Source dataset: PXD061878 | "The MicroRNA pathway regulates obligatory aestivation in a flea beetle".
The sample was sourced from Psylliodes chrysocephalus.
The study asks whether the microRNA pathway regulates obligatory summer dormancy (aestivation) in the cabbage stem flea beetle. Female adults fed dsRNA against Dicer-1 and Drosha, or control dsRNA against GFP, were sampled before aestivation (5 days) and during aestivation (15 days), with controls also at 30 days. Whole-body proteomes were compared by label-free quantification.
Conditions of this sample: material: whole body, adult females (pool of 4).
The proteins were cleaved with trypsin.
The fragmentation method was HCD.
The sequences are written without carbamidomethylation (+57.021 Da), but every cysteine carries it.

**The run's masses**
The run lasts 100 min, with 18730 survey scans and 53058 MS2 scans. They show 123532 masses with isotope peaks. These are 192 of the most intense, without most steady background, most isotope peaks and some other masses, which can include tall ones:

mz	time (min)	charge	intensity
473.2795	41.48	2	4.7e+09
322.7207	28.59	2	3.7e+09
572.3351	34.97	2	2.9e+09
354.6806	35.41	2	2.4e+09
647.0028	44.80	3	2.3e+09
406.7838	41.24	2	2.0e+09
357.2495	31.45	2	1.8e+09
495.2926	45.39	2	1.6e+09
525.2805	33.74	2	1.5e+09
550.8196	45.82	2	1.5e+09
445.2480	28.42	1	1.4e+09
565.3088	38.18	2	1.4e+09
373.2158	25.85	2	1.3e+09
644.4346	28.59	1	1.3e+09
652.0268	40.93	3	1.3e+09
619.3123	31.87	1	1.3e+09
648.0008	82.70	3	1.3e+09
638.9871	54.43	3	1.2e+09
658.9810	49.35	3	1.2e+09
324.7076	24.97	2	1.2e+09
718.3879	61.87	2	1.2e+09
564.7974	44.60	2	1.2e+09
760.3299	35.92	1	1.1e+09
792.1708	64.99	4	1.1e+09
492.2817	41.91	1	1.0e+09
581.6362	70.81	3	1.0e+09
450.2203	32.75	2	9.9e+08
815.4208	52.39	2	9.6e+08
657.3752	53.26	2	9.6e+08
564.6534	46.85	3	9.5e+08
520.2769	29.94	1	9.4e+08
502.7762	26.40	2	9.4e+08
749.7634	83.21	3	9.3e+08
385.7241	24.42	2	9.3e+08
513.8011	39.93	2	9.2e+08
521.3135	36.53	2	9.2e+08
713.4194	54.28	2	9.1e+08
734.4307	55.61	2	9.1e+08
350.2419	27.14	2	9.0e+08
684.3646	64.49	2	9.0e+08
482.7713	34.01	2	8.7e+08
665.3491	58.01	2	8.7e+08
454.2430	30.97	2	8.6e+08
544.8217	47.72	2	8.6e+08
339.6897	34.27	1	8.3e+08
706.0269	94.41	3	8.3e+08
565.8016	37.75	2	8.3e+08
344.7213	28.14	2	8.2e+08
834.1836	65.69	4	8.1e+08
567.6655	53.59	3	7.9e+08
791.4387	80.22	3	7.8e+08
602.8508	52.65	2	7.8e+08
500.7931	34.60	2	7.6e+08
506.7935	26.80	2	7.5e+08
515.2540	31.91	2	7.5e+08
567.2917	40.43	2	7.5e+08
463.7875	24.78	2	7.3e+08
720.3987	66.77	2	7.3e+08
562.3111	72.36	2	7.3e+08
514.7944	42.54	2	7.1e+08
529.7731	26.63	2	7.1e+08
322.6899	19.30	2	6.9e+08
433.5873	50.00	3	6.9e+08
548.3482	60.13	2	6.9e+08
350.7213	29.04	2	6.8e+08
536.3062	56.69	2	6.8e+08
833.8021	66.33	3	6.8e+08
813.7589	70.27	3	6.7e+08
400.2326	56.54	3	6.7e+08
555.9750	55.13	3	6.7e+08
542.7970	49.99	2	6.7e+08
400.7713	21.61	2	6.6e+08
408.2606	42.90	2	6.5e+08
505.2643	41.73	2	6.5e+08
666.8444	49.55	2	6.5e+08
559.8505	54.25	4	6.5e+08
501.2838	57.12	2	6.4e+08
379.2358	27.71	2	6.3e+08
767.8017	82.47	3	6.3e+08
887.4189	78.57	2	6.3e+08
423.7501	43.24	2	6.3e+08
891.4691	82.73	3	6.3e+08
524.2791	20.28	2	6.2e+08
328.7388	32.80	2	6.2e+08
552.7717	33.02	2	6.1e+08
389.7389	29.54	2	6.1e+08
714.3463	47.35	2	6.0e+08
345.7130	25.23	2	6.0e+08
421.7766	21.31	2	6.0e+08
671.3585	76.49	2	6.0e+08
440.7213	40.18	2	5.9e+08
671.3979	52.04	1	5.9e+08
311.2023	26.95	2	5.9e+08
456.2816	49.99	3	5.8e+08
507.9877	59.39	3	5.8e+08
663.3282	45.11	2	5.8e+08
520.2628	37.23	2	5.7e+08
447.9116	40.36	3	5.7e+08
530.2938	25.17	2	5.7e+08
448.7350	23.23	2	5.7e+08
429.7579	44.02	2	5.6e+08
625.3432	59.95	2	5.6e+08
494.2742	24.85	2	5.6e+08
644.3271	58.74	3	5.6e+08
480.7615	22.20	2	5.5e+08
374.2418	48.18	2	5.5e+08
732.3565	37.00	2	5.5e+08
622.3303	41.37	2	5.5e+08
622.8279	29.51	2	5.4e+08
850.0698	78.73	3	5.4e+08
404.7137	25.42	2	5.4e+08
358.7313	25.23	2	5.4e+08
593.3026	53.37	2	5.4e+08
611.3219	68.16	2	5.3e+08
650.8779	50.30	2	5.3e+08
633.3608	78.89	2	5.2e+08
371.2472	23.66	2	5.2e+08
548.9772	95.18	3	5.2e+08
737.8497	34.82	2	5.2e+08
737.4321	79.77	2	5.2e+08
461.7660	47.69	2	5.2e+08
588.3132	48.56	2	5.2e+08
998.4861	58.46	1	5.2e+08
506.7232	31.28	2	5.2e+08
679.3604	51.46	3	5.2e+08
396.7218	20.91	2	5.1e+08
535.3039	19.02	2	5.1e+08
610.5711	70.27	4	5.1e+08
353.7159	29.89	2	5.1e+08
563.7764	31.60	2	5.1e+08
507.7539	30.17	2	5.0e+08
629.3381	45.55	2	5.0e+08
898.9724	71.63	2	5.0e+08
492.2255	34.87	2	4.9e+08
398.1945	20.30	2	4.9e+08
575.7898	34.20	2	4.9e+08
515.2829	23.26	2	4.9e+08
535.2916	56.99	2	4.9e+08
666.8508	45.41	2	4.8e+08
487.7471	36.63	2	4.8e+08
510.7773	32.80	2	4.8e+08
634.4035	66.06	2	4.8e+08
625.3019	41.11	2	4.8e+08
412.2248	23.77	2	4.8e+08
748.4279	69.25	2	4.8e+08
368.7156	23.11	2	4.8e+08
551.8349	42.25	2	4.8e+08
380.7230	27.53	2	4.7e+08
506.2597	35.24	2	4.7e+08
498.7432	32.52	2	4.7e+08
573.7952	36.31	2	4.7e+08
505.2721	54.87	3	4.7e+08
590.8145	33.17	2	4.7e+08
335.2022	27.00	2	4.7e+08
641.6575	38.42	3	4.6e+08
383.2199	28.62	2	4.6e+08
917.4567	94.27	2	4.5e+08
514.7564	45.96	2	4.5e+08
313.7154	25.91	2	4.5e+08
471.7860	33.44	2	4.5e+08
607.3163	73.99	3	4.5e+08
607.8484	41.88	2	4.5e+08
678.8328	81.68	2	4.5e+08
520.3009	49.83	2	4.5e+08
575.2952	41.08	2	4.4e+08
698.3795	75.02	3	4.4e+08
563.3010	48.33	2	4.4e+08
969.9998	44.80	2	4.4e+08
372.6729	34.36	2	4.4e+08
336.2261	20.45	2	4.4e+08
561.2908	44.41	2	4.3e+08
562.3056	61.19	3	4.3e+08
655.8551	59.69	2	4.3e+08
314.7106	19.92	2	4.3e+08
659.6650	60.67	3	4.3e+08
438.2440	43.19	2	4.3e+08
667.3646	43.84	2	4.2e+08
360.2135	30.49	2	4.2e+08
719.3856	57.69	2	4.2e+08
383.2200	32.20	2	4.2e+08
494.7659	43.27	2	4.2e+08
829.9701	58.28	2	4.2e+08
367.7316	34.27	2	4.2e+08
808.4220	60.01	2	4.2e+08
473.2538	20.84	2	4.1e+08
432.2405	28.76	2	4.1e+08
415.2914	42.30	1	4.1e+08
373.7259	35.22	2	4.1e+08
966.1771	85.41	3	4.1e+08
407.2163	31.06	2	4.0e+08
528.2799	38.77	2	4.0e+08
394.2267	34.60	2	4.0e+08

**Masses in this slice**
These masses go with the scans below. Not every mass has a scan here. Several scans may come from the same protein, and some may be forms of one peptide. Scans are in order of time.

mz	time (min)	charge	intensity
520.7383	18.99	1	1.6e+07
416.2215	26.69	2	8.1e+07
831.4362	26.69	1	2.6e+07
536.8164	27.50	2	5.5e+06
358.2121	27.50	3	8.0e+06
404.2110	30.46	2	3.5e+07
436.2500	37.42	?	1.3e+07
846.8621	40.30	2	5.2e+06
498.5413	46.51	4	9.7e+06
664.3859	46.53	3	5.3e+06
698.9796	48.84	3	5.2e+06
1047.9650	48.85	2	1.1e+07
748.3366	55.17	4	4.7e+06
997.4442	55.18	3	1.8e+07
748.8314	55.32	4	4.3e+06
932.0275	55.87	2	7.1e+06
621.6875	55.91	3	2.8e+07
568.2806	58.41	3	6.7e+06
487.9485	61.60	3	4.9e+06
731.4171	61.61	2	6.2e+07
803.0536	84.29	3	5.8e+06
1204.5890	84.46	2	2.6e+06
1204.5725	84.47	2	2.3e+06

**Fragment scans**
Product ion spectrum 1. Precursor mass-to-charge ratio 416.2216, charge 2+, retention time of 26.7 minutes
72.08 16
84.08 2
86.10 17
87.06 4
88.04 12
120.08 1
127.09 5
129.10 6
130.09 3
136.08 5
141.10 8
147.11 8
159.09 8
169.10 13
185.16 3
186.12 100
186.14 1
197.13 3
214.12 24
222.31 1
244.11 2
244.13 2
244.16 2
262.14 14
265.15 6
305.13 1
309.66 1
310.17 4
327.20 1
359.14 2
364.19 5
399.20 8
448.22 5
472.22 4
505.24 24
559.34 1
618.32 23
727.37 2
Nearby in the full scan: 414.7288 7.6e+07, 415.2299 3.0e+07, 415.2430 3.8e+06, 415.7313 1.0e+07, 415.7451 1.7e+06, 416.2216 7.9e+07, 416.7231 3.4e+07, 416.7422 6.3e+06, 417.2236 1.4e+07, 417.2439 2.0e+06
Best candidate: NVIGWDK, 0.98
Protein: Mitochondrial enolase superfamily member 1 (PSYICH_LOCUS1405, A0A9P0G2T3)
Interpreted peaks:
mz,ion
72.08,Imm-V
84.08,Imm-K-NH3
86.10,Imm-L/I
87.06,a1
88.04,Imm-D
129.10,y1-H2O
130.09,y1-NH3
147.11,y1
159.09,Imm-W
186.12,a2
214.12,b2
244.13,y2-H2O
262.14,y2
309.66,y5 2+
310.17,b3-NH3
327.20,b3
448.22,y3
472.22,int. IGWD
505.24,y4
618.32,y5

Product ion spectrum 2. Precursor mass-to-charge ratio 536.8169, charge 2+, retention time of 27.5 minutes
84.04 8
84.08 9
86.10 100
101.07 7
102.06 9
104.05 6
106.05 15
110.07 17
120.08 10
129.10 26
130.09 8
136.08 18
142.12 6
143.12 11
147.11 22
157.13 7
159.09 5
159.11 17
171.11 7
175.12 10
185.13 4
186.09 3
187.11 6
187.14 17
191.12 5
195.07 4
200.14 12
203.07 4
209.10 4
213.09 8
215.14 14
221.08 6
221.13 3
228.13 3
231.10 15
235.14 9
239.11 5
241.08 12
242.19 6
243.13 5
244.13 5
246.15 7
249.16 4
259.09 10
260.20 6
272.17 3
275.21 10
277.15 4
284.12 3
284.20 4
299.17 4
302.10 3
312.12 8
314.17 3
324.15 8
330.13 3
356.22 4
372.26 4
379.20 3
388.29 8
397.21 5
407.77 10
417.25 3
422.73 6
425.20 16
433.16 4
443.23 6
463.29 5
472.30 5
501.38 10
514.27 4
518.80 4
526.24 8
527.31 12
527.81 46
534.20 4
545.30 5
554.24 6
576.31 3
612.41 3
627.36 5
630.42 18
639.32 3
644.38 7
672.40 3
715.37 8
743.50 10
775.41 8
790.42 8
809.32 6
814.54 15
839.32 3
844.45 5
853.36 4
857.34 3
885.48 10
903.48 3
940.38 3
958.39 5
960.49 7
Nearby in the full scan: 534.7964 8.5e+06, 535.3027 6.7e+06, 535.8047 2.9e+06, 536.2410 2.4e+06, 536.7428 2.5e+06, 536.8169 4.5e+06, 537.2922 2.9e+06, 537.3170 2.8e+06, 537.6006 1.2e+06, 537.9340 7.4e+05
Best candidate: EEALELLKK, 0.99
Protein: Mitochondrial enolase superfamily member 1 (PSYICH_LOCUS1405, A0A9P0G2T3)
Interpreted peaks:
mz,ion
84.04,Imm-E-H2O
84.08,Imm-K-NH3
86.10,Imm-L/I
102.06,a1
129.10,y1-H2O
130.09,y1-NH3
147.11,y1
157.13,int. AL-CO
185.13,int. AL
231.10,a2
241.08,b2-H2O
242.19,int. LK
243.13,int. LE
259.09,b2
275.21,y2
312.12,b3-H2O
314.17,int. EAL
330.13,b3
356.22,int. LEL
372.26,y6 2+
388.29,y3
407.77,y7 2+
463.29,y8-H2O 2+
472.30,y8 2+
501.38,y4
527.81,p-H2O 2+
554.24,b5-H2O
612.41,y5-H2O
630.42,y5
743.50,y6
814.54,y7
Likely interfering peptide: ITWHTPDDS [z=2] - y1 106.05, b2 215.14, y2 221.08, y4 433.16, y5 534.20, b5 639.32, y7 857.34, y8 958.39

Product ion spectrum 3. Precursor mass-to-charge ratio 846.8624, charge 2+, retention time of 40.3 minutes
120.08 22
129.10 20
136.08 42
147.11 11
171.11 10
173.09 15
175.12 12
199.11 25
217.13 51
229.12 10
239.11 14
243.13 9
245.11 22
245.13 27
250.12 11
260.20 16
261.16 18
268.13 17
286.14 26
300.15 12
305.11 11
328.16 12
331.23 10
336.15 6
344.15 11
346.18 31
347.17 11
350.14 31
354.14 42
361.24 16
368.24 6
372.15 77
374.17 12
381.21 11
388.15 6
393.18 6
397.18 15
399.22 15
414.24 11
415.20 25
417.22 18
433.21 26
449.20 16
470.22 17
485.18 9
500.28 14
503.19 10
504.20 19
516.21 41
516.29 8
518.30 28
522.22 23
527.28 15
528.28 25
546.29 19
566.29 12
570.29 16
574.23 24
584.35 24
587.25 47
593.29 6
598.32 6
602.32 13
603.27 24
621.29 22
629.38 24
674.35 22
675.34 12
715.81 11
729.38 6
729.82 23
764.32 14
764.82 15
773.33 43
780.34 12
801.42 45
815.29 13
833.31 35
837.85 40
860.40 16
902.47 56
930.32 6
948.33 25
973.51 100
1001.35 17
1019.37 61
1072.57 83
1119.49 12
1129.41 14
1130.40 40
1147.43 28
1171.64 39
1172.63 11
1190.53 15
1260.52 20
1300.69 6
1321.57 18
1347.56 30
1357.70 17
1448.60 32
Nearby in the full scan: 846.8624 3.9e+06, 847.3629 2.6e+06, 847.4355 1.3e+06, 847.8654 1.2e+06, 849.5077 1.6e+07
Best candidate: FPTSLQADGSDAMHTD, 0.99
Protein: Mitochondrial enolase superfamily member 1 (PSYICH_LOCUS1405, A0A9P0G2T3)
Interpreted peaks:
mz,ion
120.08,Imm-F
171.11,int. PT-CO
199.11,int. PT
217.13,a2
239.11,int. HT
245.13,b2
268.13,int. PTS-H2O
286.14,int. PTS
328.16,b3-H2O
346.18,b3
354.14,y3-H2O
372.15,y3
399.22,int. PTSL
415.20,b4-H2O
433.21,b4
485.18,y4-H2O
503.19,y4
518.30,a5
527.28,int. PTSLQ
528.28,b5-H2O
546.29,b5
574.23,y5
598.32,int. PTSLQA
674.35,b6
715.81,y14-H2O 2+
729.82,b14 2+
764.32,y15-H2O 2+
764.82,y15-NH3 2+
773.33,y15 2+
780.34,b15 2+
815.29,y8-H2O
833.31,y8
837.85,p-H2O 2+
860.40,b8
930.32,y9-H2O
948.33,y9
1001.35,y10-H2O
1019.37,y10
1119.49,b11
1129.41,y11-H2O
1130.40,y11-NH3
1147.43,y11
1190.53,b12
1260.52,y12
1321.57,b13
1347.56,y13
1448.60,y14

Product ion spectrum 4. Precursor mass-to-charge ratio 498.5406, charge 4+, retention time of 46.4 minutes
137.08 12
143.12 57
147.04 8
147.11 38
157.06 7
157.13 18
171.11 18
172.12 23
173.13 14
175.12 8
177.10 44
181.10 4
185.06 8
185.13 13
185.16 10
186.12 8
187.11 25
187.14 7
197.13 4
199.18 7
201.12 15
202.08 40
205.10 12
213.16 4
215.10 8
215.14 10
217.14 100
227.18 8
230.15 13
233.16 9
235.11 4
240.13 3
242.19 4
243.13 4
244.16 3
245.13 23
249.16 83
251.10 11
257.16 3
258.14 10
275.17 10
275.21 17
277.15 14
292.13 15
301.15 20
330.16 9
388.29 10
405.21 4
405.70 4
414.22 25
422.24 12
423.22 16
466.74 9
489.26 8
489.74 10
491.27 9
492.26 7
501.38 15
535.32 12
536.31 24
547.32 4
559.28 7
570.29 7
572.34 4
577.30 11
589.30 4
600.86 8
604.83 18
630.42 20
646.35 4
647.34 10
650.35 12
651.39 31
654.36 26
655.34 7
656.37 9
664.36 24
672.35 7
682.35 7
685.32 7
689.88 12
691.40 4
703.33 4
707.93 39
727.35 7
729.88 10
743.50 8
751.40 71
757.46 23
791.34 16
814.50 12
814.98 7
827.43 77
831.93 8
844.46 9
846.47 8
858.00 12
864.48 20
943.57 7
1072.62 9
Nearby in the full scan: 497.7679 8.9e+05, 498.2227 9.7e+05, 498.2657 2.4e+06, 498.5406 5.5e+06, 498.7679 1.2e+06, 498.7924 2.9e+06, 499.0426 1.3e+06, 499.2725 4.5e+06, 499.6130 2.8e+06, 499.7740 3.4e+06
Against scan 2, the neutral mass is about 918.51 Da heavier. Recurring here: scan 2's y1, y2, y3, y4, y5 and y6.
Best candidate: YLSNVITKEEALELLKK, 0.99
Protein: Mitochondrial enolase superfamily member 1 (PSYICH_LOCUS1405, A0A9P0G2T3)
Interpreted peaks:
mz,ion
147.11,y1
249.16,a2
275.21,y2
277.15,b2
301.15,int. SNV
388.29,y3
501.38,y4
572.34,y15 3+
577.30,b5
600.86,y10 2+
630.42,y5
651.39,y11 2+
672.35,b12-H2O 2+
707.93,y12 2+
743.50,y6
757.46,y13 2+
858.00,y15 2+
943.57,y8
1072.62,y9

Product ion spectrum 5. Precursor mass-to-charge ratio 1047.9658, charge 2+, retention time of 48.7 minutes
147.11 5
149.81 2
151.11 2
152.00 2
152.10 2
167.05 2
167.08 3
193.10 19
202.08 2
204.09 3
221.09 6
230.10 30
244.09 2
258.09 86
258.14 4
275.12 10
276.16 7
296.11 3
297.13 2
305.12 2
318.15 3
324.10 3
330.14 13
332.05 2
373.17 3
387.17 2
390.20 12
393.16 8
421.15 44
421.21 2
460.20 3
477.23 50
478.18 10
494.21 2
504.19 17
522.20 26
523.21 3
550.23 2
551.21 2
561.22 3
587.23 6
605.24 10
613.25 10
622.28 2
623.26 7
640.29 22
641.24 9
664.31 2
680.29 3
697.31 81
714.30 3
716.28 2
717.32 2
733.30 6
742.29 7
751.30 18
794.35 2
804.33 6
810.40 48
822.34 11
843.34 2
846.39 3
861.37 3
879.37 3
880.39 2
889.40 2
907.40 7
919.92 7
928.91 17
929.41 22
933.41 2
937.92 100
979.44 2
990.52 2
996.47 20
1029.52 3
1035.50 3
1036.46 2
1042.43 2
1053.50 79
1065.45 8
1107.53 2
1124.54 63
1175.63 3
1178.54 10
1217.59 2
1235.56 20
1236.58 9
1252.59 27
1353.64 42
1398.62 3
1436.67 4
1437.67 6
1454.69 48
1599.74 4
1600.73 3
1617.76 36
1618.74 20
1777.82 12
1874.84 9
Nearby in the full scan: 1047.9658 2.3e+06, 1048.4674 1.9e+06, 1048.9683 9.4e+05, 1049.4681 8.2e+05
Best candidate: GYPCYTTQAGWLGYSNEK, 0.99
Protein: Mitochondrial enolase superfamily member 1 (PSYICH_LOCUS1405, A0A9P0G2T3)
Interpreted peaks:
mz,ion
147.11,y1
193.10,a2
202.08,int. SN
221.09,b2
230.10,int. PC-CO
244.09,int. NE
258.09,int. PC
258.14,y2-H2O
276.16,y2
296.11,int. CY-CO
318.15,b3
324.10,int. CY
373.17,y3-NH3
390.20,y3
421.15,int. YPC
421.21,int. LGYS
460.20,y4-NH3
477.23,y4
478.18,b4
522.20,int. PCYT
613.25,a5
622.28,y5-H2O
640.29,y5
641.24,b5
680.29,y6-NH3
697.31,y6
742.29,b6
751.30,int. PCYTTQ
810.40,y7
843.34,b7
880.39,y15-H2O 2+
889.40,y15 2+
928.91,y16-H2O 2+
929.41,y16-NH3 2+
937.92,y16 2+
979.44,y8-NH3
996.47,y8
1035.50,y9-H2O
1036.46,y9-NH3
1042.43,b9
1053.50,y9
1124.54,y10
1235.56,y11-NH3
1252.59,y11
1353.64,y12
1398.62,b12
1436.67,y13-H2O
1437.67,y13-NH3
1454.69,y13
1599.74,y14-H2O
1600.73,y14-NH3
1617.76,y14
1874.84,y16

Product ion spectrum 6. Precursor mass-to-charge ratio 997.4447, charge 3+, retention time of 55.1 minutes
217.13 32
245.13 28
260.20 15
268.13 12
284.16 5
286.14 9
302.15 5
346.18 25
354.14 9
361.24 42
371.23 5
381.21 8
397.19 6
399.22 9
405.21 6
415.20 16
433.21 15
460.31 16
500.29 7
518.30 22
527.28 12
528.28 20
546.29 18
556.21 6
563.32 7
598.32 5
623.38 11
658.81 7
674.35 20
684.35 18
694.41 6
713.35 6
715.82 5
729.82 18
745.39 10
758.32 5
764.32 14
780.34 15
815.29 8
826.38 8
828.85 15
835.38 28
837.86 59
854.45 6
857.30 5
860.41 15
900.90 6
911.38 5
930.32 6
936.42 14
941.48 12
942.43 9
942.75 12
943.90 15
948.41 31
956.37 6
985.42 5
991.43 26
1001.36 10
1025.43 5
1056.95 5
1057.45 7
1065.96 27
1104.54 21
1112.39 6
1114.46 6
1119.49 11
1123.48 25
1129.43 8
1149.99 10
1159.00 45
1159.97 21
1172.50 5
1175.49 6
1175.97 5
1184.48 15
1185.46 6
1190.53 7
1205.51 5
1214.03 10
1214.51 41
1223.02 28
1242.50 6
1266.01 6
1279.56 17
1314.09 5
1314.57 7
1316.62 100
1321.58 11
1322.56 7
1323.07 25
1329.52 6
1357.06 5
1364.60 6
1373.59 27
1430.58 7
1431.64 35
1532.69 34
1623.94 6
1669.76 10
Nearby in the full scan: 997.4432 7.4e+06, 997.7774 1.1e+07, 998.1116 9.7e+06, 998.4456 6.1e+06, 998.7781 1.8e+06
Against scan 3, the neutral mass is about 1297.60 Da heavier. The peaks in common include scan 3's b5, b6, b8, b11, b12, b13, b14 2+ and b15 2+. Moved by the same mass: that scan's y3 to 1669.76 (y14 here).
Best candidate: FPTSLQADGSDAMHTDPDYSCAYVTIK, 0.50 / PFTSLQADGSDAMHTDPDYSCAYVTIK, 0.50
Protein: Mitochondrial enolase superfamily member 1 (PSYICH_LOCUS1405, A0A9P0G2T3), if the peptide is right
Interpreted peaks (best match):
mz,ion
217.13,a2
245.13,b2
260.20,y2
268.13,int. PTS-H2O
286.14,int. PTS
346.18,b3
354.14,int. HTD
361.24,y3
399.22,int. PTSL
405.21,a4
415.20,b4-H2O
433.21,b4
460.31,y4
518.30,a5
527.28,int. PTSLQ
528.28,b5-H2O
546.29,b5
598.32,int. PTSLQA
623.38,y5
658.81,y11 2+
674.35,b6
694.41,y6
729.82,b14 2+
745.39,b7
780.34,b15 2+
826.38,y14-H2O 2+
828.85,b16-H2O 2+
835.38,y14 2+
837.86,b16 2+
854.45,y7
860.41,b8
900.90,y15 2+
936.42,y16 2+
941.48,y8
943.90,b18 2+
985.42,y17-NH3 2+
991.43,p-H2O 3+
1025.43,b19 2+
1056.95,y19-H2O 2+
1057.45,y19-NH3 2+
1065.96,y19 2+
1104.54,y9
1114.46,y20-H2O 2+
1119.49,b11
1123.48,y20 2+
1149.99,y21-H2O 2+
1159.00,y21 2+
1175.97,b22-NH3 2+
1184.48,b22 2+
1190.53,b12
1214.03,y22-H2O 2+
1214.51,y22-NH3 2+
1223.02,y22 2+
1266.01,b23 2+
1279.56,y23 2+
1314.09,y24-H2O 2+
1314.57,y24-NH3 2+
1316.62,y11
1321.58,b13
1323.07,y24 2+
1357.06,b25-H2O 2+
1364.60,y25-H2O 2+
1373.59,y25 2+
1431.64,y12
1532.69,y13
1669.76,y14

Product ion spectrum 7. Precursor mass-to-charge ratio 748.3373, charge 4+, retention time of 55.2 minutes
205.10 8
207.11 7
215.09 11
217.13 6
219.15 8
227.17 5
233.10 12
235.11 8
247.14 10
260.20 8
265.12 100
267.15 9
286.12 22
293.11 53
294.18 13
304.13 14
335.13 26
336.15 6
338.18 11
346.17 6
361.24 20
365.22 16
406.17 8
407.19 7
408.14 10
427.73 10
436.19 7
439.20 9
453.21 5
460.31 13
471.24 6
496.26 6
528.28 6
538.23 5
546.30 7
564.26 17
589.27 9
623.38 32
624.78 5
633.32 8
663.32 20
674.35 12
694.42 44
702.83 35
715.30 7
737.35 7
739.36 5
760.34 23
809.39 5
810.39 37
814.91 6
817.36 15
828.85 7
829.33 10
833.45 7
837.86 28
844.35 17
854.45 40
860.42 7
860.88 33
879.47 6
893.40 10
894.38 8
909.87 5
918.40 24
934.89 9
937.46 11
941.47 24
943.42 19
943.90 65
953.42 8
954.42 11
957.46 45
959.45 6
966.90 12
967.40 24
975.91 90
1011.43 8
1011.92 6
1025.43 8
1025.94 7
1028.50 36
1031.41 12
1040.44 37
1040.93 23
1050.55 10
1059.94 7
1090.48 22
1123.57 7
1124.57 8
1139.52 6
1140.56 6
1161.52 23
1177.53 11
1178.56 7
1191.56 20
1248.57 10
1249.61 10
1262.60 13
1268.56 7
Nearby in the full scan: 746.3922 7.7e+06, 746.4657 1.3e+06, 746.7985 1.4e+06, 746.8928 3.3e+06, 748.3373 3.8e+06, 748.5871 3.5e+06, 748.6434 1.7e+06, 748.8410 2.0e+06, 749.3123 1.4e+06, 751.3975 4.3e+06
Relative to scan 3, the neutral mass is about 1297.61 Da heavier. Recurring here: scan 3's b3, b5, b6 and b8.
Best candidate: FPTSLQADGSDAMHTDPDYSCAYVTIK, 0.99
Protein: Mitochondrial enolase superfamily member 1 (PSYICH_LOCUS1405, A0A9P0G2T3)
Interpreted peaks:
mz,ion
217.13,a2
260.20,y2
346.17,b3
361.24,y3
427.73,y7 2+
460.31,y4
471.24,y8 2+
528.28,b5-H2O
546.30,b5
623.38,y5
674.35,b6
694.42,y6
828.85,b16-H2O 2+
837.86,b16 2+
854.45,y7
860.42,b8
934.89,b18-H2O 2+
941.47,y8
943.90,b18 2+
1025.43,b19 2+
1059.94,b20-H2O 2+

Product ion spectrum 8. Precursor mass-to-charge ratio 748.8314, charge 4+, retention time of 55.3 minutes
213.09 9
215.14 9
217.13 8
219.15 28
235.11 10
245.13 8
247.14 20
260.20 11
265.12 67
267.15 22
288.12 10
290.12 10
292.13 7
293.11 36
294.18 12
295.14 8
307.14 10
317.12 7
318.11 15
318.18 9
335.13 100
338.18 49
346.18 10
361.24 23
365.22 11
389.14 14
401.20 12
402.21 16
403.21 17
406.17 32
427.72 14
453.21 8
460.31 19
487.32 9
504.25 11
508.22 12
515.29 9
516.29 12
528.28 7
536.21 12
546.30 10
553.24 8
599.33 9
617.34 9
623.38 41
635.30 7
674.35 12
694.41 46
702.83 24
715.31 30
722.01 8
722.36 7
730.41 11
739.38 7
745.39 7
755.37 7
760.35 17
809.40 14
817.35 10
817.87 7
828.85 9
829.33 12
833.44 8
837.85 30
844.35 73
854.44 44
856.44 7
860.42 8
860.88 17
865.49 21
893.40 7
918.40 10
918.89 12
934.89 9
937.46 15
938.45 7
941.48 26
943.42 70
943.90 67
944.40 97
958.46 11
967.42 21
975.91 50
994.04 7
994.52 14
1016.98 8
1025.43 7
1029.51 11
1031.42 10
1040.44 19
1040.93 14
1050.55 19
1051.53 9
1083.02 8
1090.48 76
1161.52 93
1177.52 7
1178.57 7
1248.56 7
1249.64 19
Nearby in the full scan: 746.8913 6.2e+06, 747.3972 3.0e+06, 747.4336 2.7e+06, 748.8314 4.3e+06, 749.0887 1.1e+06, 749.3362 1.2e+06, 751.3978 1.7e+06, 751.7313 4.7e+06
Best candidate: FPTSLQADGSDAMHTDPDYSCAYVTIK at M+2, 0.90
Protein: Mitochondrial enolase superfamily member 1 (PSYICH_LOCUS1405, A0A9P0G2T3)
Interpreted peaks:
mz,ion
217.13,a2
245.13,b2
260.20,y2
318.18,a3
346.18,b3
361.24,y3
427.72,y7 2+
460.31,y4
528.28,b5-H2O
546.30,b5
623.38,y5
674.35,b6
694.41,y6
745.39,b7
828.85,b16-H2O 2+
837.85,b16 2+
854.44,y7
860.42,b8
934.89,b18-H2O 2+
941.48,y8
943.90,b18 2+
944.40,b18 2+ M+1
1025.43,b19 2+

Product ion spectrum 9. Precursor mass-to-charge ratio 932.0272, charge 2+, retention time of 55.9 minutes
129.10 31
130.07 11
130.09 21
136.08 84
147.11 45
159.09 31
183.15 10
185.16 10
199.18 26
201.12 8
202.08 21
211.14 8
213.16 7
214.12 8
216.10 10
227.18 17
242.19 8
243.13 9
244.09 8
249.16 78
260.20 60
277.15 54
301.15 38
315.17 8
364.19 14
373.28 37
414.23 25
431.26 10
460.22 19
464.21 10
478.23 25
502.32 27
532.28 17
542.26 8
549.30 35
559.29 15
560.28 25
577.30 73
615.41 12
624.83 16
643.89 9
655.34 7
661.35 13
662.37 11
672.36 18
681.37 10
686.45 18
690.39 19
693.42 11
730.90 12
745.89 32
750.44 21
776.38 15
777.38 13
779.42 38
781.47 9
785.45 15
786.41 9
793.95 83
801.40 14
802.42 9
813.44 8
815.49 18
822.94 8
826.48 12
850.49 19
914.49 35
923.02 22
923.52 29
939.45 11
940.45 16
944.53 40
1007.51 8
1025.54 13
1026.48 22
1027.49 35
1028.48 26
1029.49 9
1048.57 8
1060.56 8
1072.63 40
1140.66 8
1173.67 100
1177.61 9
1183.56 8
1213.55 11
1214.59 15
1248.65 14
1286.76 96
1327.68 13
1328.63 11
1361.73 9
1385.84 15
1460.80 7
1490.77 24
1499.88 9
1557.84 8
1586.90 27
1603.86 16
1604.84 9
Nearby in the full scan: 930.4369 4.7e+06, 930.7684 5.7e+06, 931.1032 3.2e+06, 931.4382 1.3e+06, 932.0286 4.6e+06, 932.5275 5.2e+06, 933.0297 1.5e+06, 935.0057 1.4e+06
Against scan 4, the neutral mass is about 128.09 Da lighter. Shared peaks include that scan's b2, b5 and y1. Moved by the same mass: that scan's y3 to 260.20 (y2 here), y4 to 373.28 (y3 here), y5 to 502.32 (y4 here), y6 to 615.41 (y5 here), y8 to 815.49 (y7 here).
Best candidate: YLSNVITKEEALELLK, 0.99
Protein: Mitochondrial enolase superfamily member 1 (PSYICH_LOCUS1405, A0A9P0G2T3)
Interpreted peaks:
mz,ion
129.10,y1-H2O
130.09,y1-NH3
136.08,Imm-Y
147.11,y1
185.16,int. VI-CO
199.18,int. LL-CO
201.12,int. LS
202.08,int. SN
213.16,int. VI
214.12,int. NV
227.18,int. LL
242.19,y2-H2O
243.13,int. LE
249.16,a2
260.20,y2
277.15,b2
301.15,int. SNV
315.17,int. LSN
364.19,b3
373.28,y3
414.23,int. LSNV
460.22,b4-H2O
478.23,b4
502.32,y4
549.30,a5
559.29,b5-H2O
560.28,b5-NH3
577.30,b5
615.41,y5
624.83,b11 2+
643.89,y11 2+
681.37,b12 2+
686.45,y6
690.39,b6
693.42,y12 2+
745.89,b13 2+
750.44,y13 2+
785.45,y14-NH3 2+
793.95,y14 2+
802.42,b14 2+
815.49,y7
850.49,y15 2+
923.02,p-H2O 2+
923.52,p-NH3 2+
944.53,y8
1048.57,b9
1072.63,y9
1173.67,y10
1177.61,b10
1248.65,b11
1286.76,y11
1361.73,b12
1385.84,y12
1490.77,b13
1499.88,y13
1586.90,y14
1603.86,b14

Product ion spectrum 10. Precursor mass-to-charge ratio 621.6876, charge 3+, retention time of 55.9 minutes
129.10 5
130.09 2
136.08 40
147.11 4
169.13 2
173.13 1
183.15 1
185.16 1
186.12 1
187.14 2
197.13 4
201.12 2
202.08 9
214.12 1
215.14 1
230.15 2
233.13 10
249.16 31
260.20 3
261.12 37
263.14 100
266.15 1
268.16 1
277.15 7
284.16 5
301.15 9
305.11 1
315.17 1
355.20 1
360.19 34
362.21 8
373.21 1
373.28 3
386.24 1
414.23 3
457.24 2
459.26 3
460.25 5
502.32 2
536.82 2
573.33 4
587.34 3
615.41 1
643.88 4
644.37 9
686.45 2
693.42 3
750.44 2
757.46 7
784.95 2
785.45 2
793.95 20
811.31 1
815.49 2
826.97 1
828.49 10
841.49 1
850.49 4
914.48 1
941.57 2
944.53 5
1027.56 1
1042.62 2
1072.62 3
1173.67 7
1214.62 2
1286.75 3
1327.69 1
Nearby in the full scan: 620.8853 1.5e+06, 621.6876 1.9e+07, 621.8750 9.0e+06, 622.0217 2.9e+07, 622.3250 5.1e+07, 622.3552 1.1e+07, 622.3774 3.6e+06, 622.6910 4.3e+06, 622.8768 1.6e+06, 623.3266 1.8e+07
Same neutral mass as scan 9, in a different charge state and at about the same time. Recurring here: that scan's y9, y10, y11, y11 2+, y12 2+, y13 2+, y14 2+ and y15 2+.
Best candidate: YLSNVITKEEALELLK, 0.99
Protein: Mitochondrial enolase superfamily member 1 (PSYICH_LOCUS1405, A0A9P0G2T3)
Interpreted peaks:
mz,ion
129.10,y1-H2O
130.09,y1-NH3
136.08,Imm-Y
147.11,y1
187.14,y3 2+
249.16,a2
260.20,y2
277.15,b2
301.15,int. SNV
315.17,int. LSN
373.28,y3
414.23,int. LSNV
502.32,y4
536.82,y9 2+
587.34,y10 2+
615.41,y5
643.88,y11 2+
686.45,y6
693.42,y12 2+
750.44,y13 2+
784.95,y14-H2O 2+
785.45,y14-H2O 2+ M+1
793.95,y14 2+
815.49,y7
841.49,y15-H2O 2+
850.49,y15 2+
944.53,y8
1072.62,y9
1173.67,y10
1286.75,y11
Likely interfering peptide: LSTIALALGVER [z=2] - b2 201.12, y4 460.25, y5 573.33, y6 644.37, y7 757.46, y8 828.49, y9 941.57, y10 1042.62

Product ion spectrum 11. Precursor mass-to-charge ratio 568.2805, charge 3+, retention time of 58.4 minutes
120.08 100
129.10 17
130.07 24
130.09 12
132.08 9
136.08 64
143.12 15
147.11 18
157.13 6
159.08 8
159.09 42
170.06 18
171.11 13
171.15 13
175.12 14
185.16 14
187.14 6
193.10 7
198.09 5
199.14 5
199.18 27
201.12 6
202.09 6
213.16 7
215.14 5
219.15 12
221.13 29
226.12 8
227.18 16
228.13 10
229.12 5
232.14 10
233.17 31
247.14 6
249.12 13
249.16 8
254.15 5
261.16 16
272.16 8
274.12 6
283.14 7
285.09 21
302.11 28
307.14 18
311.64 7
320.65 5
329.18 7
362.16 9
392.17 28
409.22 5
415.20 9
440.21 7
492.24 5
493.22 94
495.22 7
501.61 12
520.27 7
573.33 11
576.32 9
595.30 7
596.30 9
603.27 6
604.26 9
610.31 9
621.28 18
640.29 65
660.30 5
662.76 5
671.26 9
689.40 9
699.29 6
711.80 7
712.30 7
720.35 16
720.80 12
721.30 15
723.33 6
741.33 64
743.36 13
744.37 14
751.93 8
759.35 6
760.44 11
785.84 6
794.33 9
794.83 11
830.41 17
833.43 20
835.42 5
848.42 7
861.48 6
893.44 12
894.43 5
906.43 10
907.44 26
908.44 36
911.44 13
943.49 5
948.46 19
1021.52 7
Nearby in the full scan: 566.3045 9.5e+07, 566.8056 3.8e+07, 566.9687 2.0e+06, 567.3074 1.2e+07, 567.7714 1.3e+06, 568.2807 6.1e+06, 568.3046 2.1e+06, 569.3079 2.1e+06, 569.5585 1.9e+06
Best candidate: LGTGLEGYGLTFTCGR at M+1, 0.99
Protein: Mitochondrial enolase superfamily member 1 (PSYICH_LOCUS1405, A0A9P0G2T3)
Interpreted peaks:
mz,ion
120.08,Imm-F
136.08,Imm-Y
143.12,a2
171.11,b2
175.12,y1
232.14,y2
254.15,b3-H2O
272.16,b3
311.64,y5-H2O 2+
320.65,y5 2+
329.18,b4
362.16,y6-H2O 2+
392.17,y3
493.22,y4
610.31,b7-H2O
640.29,y5
723.33,y6-H2O
741.33,y6
830.41,b9-H2O
848.42,b9
893.44,y8-H2O
911.44,y8
943.49,b10-H2O

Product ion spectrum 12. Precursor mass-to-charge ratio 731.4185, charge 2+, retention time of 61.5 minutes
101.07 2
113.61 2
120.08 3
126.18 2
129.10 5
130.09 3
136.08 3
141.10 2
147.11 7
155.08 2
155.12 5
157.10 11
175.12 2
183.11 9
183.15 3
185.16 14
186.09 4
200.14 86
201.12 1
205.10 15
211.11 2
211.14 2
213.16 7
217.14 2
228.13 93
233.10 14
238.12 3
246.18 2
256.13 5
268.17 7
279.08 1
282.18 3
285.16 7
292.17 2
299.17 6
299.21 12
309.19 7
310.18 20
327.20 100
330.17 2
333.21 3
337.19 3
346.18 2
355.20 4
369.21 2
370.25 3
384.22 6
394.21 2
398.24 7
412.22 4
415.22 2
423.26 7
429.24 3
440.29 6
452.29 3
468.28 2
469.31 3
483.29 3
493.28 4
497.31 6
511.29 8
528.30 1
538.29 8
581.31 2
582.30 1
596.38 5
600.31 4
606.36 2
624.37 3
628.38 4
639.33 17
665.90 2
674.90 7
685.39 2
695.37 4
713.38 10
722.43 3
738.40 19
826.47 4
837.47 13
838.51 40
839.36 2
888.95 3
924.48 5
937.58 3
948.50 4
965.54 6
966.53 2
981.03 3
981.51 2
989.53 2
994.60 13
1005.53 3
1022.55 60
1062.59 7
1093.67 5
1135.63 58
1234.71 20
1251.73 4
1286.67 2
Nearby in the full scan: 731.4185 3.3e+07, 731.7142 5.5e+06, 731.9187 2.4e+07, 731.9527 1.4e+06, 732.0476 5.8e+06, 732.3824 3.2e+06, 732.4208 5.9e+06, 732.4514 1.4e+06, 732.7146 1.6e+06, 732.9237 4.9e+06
Best candidate: NLVIGQVVTDIYK, 0.99
Protein: Mitochondrial enolase superfamily member 1 (PSYICH_LOCUS1405, A0A9P0G2T3)
Interpreted peaks:
mz,ion
101.07,Imm-Q
129.10,y1-H2O
130.09,y1-NH3
136.08,Imm-Y
147.11,y1
183.11,int. VT-H2O
185.16,int. LV-CO
186.09,int. GQ
200.14,a2
201.12,int. VT
211.11,b2-NH3
213.16,int. LV
228.13,b2
285.16,int. GQV
292.17,y2-H2O
299.17,int. IGQ
299.21,a3
309.19,b3-H2O
310.18,y2
327.20,b3
330.17,int. TDI
384.22,int. GQVV
398.24,int. VIGQ
415.22,int. VVTD
423.26,y3
429.24,int. VTDI
440.29,b4
469.31,a5
497.31,b5
538.29,y4
639.33,y5
738.40,y6
837.47,y7
948.50,y8-NH3
965.54,y8
1005.53,y9-NH3
1022.55,y9
1135.63,y10
1234.71,y11

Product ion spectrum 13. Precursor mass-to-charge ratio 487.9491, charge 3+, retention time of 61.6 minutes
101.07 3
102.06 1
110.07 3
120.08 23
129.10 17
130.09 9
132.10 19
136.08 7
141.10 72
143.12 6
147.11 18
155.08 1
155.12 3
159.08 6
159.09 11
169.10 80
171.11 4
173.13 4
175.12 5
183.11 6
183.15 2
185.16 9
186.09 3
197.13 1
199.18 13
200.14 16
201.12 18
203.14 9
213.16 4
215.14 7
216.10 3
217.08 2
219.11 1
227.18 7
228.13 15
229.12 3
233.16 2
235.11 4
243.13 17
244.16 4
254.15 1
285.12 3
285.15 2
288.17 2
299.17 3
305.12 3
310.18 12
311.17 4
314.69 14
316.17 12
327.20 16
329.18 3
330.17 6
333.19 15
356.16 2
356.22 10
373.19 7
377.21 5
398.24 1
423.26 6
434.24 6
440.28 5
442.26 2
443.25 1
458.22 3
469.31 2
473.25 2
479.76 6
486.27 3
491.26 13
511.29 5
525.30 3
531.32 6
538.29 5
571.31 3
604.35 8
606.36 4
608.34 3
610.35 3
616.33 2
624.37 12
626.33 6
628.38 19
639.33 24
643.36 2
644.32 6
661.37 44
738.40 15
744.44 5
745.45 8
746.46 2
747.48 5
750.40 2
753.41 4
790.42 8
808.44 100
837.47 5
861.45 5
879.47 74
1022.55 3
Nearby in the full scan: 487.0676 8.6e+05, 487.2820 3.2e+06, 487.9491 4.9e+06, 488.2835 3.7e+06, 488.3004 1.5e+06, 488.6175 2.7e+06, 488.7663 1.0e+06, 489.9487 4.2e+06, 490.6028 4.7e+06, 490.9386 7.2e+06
Same neutral mass as scan 12, at another charge and at about the same time. Shared peaks include that scan's y1, y2, y3, y4, y5, y6, y7 and y9.
Best candidate: NLVIGQVVTDIYK, 0.99
Protein: Mitochondrial enolase superfamily member 1 (PSYICH_LOCUS1405, A0A9P0G2T3)
Interpreted peaks:
mz,ion
101.07,Imm-Q
129.10,y1-H2O
130.09,y1-NH3
136.08,Imm-Y
147.11,y1
200.14,a2
228.13,b2
310.18,y2
327.20,b3
423.26,y3
440.28,b4
538.29,y4
608.34,b6-NH3
639.33,y5
738.40,y6
837.47,y7
1022.55,y9

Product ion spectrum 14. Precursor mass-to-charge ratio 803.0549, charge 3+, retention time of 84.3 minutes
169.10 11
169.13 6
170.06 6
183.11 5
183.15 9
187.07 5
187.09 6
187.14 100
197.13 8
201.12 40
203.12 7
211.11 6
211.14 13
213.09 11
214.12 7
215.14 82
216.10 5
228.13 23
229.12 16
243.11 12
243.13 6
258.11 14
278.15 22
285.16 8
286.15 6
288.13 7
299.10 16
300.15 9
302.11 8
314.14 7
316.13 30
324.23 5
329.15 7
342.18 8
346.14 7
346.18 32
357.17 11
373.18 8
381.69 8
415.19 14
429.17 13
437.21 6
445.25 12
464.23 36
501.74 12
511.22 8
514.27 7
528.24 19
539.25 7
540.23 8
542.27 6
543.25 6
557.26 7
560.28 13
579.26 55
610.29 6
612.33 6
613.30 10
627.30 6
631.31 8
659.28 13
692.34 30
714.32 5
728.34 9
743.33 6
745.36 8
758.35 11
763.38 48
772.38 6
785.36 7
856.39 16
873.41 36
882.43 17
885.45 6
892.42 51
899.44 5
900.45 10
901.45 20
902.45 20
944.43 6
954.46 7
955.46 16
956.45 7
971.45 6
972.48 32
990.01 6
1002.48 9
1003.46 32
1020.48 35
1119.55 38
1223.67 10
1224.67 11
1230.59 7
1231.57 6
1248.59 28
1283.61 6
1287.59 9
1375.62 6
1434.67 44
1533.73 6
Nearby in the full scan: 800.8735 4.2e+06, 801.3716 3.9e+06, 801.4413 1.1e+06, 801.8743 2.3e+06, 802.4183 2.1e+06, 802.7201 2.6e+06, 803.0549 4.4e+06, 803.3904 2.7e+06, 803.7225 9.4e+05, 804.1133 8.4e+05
Best candidate: TLMVDANQVWEVQEAIDWMK at M+1, 0.99
Protein: Mitochondrial enolase superfamily member 1 (PSYICH_LOCUS1405, A0A9P0G2T3)
Interpreted peaks:
mz,ion
187.07,int. DA
187.14,a2
197.13,b2-H2O
201.12,int. EV-CO
211.11,int. EV-H2O
215.14,b2
228.13,int. QV
229.12,int. EV
243.11,int. NQ
258.11,int. QE
278.15,y2
286.15,int. VW
288.13,int. WE-CO
300.15,int. AID
302.11,int. DW
314.14,int. ANQ
316.13,int. WE
329.15,int. QEA
342.18,int. NQV
346.14,int. MVD
346.18,b3
357.17,int. EVQ
429.17,int. DANQ
445.25,b4
464.23,y3
501.74,y8-H2O 2+
543.25,int. QVWE
560.28,b5
579.26,y4
613.30,b6-H2O
631.31,b6
692.34,y5
745.36,b7
763.38,y6
856.39,b8-NH3
873.41,b8
892.42,y7
954.46,b9-H2O
955.46,b9-NH3
972.48,b9
1003.46,y8-NH3
1020.48,y8
1119.55,y9
1230.59,y10-H2O
1231.57,y10-NH3
1248.59,y10
1434.67,y11
1533.73,y12

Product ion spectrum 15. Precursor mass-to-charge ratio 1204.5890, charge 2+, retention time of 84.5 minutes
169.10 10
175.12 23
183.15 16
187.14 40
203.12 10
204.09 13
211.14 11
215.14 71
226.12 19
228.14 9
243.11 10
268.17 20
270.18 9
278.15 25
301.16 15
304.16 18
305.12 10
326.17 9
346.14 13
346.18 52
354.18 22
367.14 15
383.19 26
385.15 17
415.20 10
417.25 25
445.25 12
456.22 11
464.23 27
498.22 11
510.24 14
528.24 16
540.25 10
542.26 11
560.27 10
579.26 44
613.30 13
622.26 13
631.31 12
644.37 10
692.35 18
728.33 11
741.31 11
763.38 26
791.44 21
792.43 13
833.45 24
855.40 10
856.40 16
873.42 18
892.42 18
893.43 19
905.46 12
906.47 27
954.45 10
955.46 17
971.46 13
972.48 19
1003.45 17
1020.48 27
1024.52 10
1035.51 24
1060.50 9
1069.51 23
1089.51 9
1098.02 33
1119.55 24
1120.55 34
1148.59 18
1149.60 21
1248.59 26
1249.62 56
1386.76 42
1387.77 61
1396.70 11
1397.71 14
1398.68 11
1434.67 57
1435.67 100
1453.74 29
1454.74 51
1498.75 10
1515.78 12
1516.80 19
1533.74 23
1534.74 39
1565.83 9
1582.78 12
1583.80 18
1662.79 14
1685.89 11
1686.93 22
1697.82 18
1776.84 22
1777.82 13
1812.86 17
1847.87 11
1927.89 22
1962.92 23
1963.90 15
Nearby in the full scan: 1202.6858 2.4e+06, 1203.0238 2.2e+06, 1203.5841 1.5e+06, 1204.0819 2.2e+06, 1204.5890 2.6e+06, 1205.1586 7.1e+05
Best candidate: TLMVDANQVWEVQEAIDWMK at M+2, 0.90
Protein: Mitochondrial enolase superfamily member 1 (PSYICH_LOCUS1405, A0A9P0G2T3)
Interpreted peaks:
mz,ion
187.14,a2
215.14,b2
278.15,y2
346.14,int. MVD
346.18,b3
415.20,int. VWE
445.25,b4
464.23,y3
542.26,b5-H2O
560.27,b5
579.26,y4
613.30,b6-H2O
631.31,b6
692.35,y5
728.33,b7-NH3
763.38,y6
855.40,b8-H2O
873.42,b8
892.42,y7
955.46,b9-NH3
972.48,b9
1003.45,y8-NH3
1020.48,y8
1119.55,y9
1120.55,y9 M+1
1248.59,y10
1434.67,y11
1435.67,y11 M+1
1533.74,y12
1534.74,y12 M+1

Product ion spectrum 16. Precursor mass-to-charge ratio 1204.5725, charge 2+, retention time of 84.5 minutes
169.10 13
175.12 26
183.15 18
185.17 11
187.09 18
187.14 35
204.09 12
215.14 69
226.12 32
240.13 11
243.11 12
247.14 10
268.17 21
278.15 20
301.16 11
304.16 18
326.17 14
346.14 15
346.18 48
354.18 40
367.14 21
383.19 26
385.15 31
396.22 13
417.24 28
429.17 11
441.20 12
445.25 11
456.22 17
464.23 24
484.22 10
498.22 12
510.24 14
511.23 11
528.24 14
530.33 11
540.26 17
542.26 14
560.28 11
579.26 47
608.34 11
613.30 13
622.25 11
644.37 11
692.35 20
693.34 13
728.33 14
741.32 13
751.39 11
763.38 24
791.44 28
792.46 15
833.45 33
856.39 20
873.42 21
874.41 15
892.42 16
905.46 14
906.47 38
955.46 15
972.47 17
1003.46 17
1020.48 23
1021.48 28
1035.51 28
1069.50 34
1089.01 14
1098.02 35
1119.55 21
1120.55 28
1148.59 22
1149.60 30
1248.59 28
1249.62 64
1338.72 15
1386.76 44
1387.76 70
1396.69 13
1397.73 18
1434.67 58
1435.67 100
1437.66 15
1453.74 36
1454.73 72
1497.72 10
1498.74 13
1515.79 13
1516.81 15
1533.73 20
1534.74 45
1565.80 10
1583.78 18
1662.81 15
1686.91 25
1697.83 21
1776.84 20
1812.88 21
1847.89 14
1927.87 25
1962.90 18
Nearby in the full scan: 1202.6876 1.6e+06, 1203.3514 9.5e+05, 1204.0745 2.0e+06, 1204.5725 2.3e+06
Best candidate: TLMVDANQ[+0.9840]VWEVQEAIDWMK at M+1, 0.50 / TLMVDAN[+0.9840]QVWEVQEAIDWMK at M+1, 0.35
Protein: Mitochondrial enolase superfamily member 1 (PSYICH_LOCUS1405, A0A9P0G2T3)
Interpreted peaks (best match):
mz,ion
187.14,a2
215.14,b2
278.15,y2
346.14,int. MVD
346.18,b3
445.25,b4
464.23,y3
542.26,b5-H2O
560.28,b5
579.26,y4
613.30,b6-H2O
692.35,y5
728.33,b7-NH3
763.38,y6
856.39,b8-H2O
874.41,b8
892.42,y7
955.46,b9-H2O
1003.46,y8-NH3
1020.48,y8
1021.48,y8 M+1
1119.55,y9
1120.55,y9 M+1
1248.59,y10
1434.67,y11
1435.67,y11 M+1
1497.72,b13-H2O
1533.73,y12
1534.74,y12 M+1
1776.84,y14
1962.90,y16

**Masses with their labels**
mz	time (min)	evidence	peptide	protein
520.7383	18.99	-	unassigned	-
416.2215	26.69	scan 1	NVIGWDK	Mitochondrial enolase superfamily member 1 (A0A9P0G2T3)
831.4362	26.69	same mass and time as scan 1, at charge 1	NVIGWDK	Mitochondrial enolase superfamily member 1 (A0A9P0G2T3)
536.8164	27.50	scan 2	EEALELLKK	Mitochondrial enolase superfamily member 1 (A0A9P0G2T3)
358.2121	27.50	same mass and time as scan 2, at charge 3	EEALELLKK	Mitochondrial enolase superfamily member 1 (A0A9P0G2T3)
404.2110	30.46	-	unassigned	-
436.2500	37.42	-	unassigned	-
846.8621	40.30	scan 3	FPTSLQADGSDAMHTD	Mitochondrial enolase superfamily member 1 (A0A9P0G2T3)
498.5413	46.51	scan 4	YLSNVITKEEALELLKK	Mitochondrial enolase superfamily member 1 (A0A9P0G2T3)
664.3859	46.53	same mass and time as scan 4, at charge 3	YLSNVITKEEALELLKK	Mitochondrial enolase superfamily member 1 (A0A9P0G2T3)
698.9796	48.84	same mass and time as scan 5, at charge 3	GYPCYTTQAGWLGYSNEK	Mitochondrial enolase superfamily member 1 (A0A9P0G2T3)
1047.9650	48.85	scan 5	GYPCYTTQAGWLGYSNEK	Mitochondrial enolase superfamily member 1 (A0A9P0G2T3)
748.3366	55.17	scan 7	FPTSLQADGSDAMHTDPDYSCAYVTIK	Mitochondrial enolase superfamily member 1 (A0A9P0G2T3)
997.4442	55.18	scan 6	FPTSLQADGSDAMHTDPDYSCAYVTIK (uncertain)	Mitochondrial enolase superfamily member 1 (A0A9P0G2T3), if the peptide is right
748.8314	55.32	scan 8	FPTSLQADGSDAMHTDPDYSCAYVTIK at M+2	Mitochondrial enolase superfamily member 1 (A0A9P0G2T3)
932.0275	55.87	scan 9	YLSNVITKEEALELLK	Mitochondrial enolase superfamily member 1 (A0A9P0G2T3)
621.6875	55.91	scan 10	YLSNVITKEEALELLK	Mitochondrial enolase superfamily member 1 (A0A9P0G2T3)
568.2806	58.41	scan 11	LGTGLEGYGLTFTCGR at M+1	Mitochondrial enolase superfamily member 1 (A0A9P0G2T3)
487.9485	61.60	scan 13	NLVIGQVVTDIYK	Mitochondrial enolase superfamily member 1 (A0A9P0G2T3)
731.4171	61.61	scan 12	NLVIGQVVTDIYK	Mitochondrial enolase superfamily member 1 (A0A9P0G2T3)
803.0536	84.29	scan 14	TLMVDANQVWEVQEAIDWMK at M+1	Mitochondrial enolase superfamily member 1 (A0A9P0G2T3)
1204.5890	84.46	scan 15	TLMVDANQVWEVQEAIDWMK at M+2	Mitochondrial enolase superfamily member 1 (A0A9P0G2T3)
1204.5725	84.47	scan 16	TLMVDANQ[+0.9840]VWEVQEAIDWMK at M+1 (uncertain)	Mitochondrial enolase superfamily member 1 (A0A9P0G2T3)

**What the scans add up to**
- Scans 1, 2, 3, 4, 5, 7, 8, 9, 10, 11, 12, 13, 14, 15 and 16: 10 peptides of Mitochondrial enolase superfamily member 1 (PSYICH_LOCUS1405, A0A9P0G2T3). These scans cover residues 118-160, 174-186, 254-270, 286-303 and 339-365 of its 551 residues. Scan 6 may belong here too.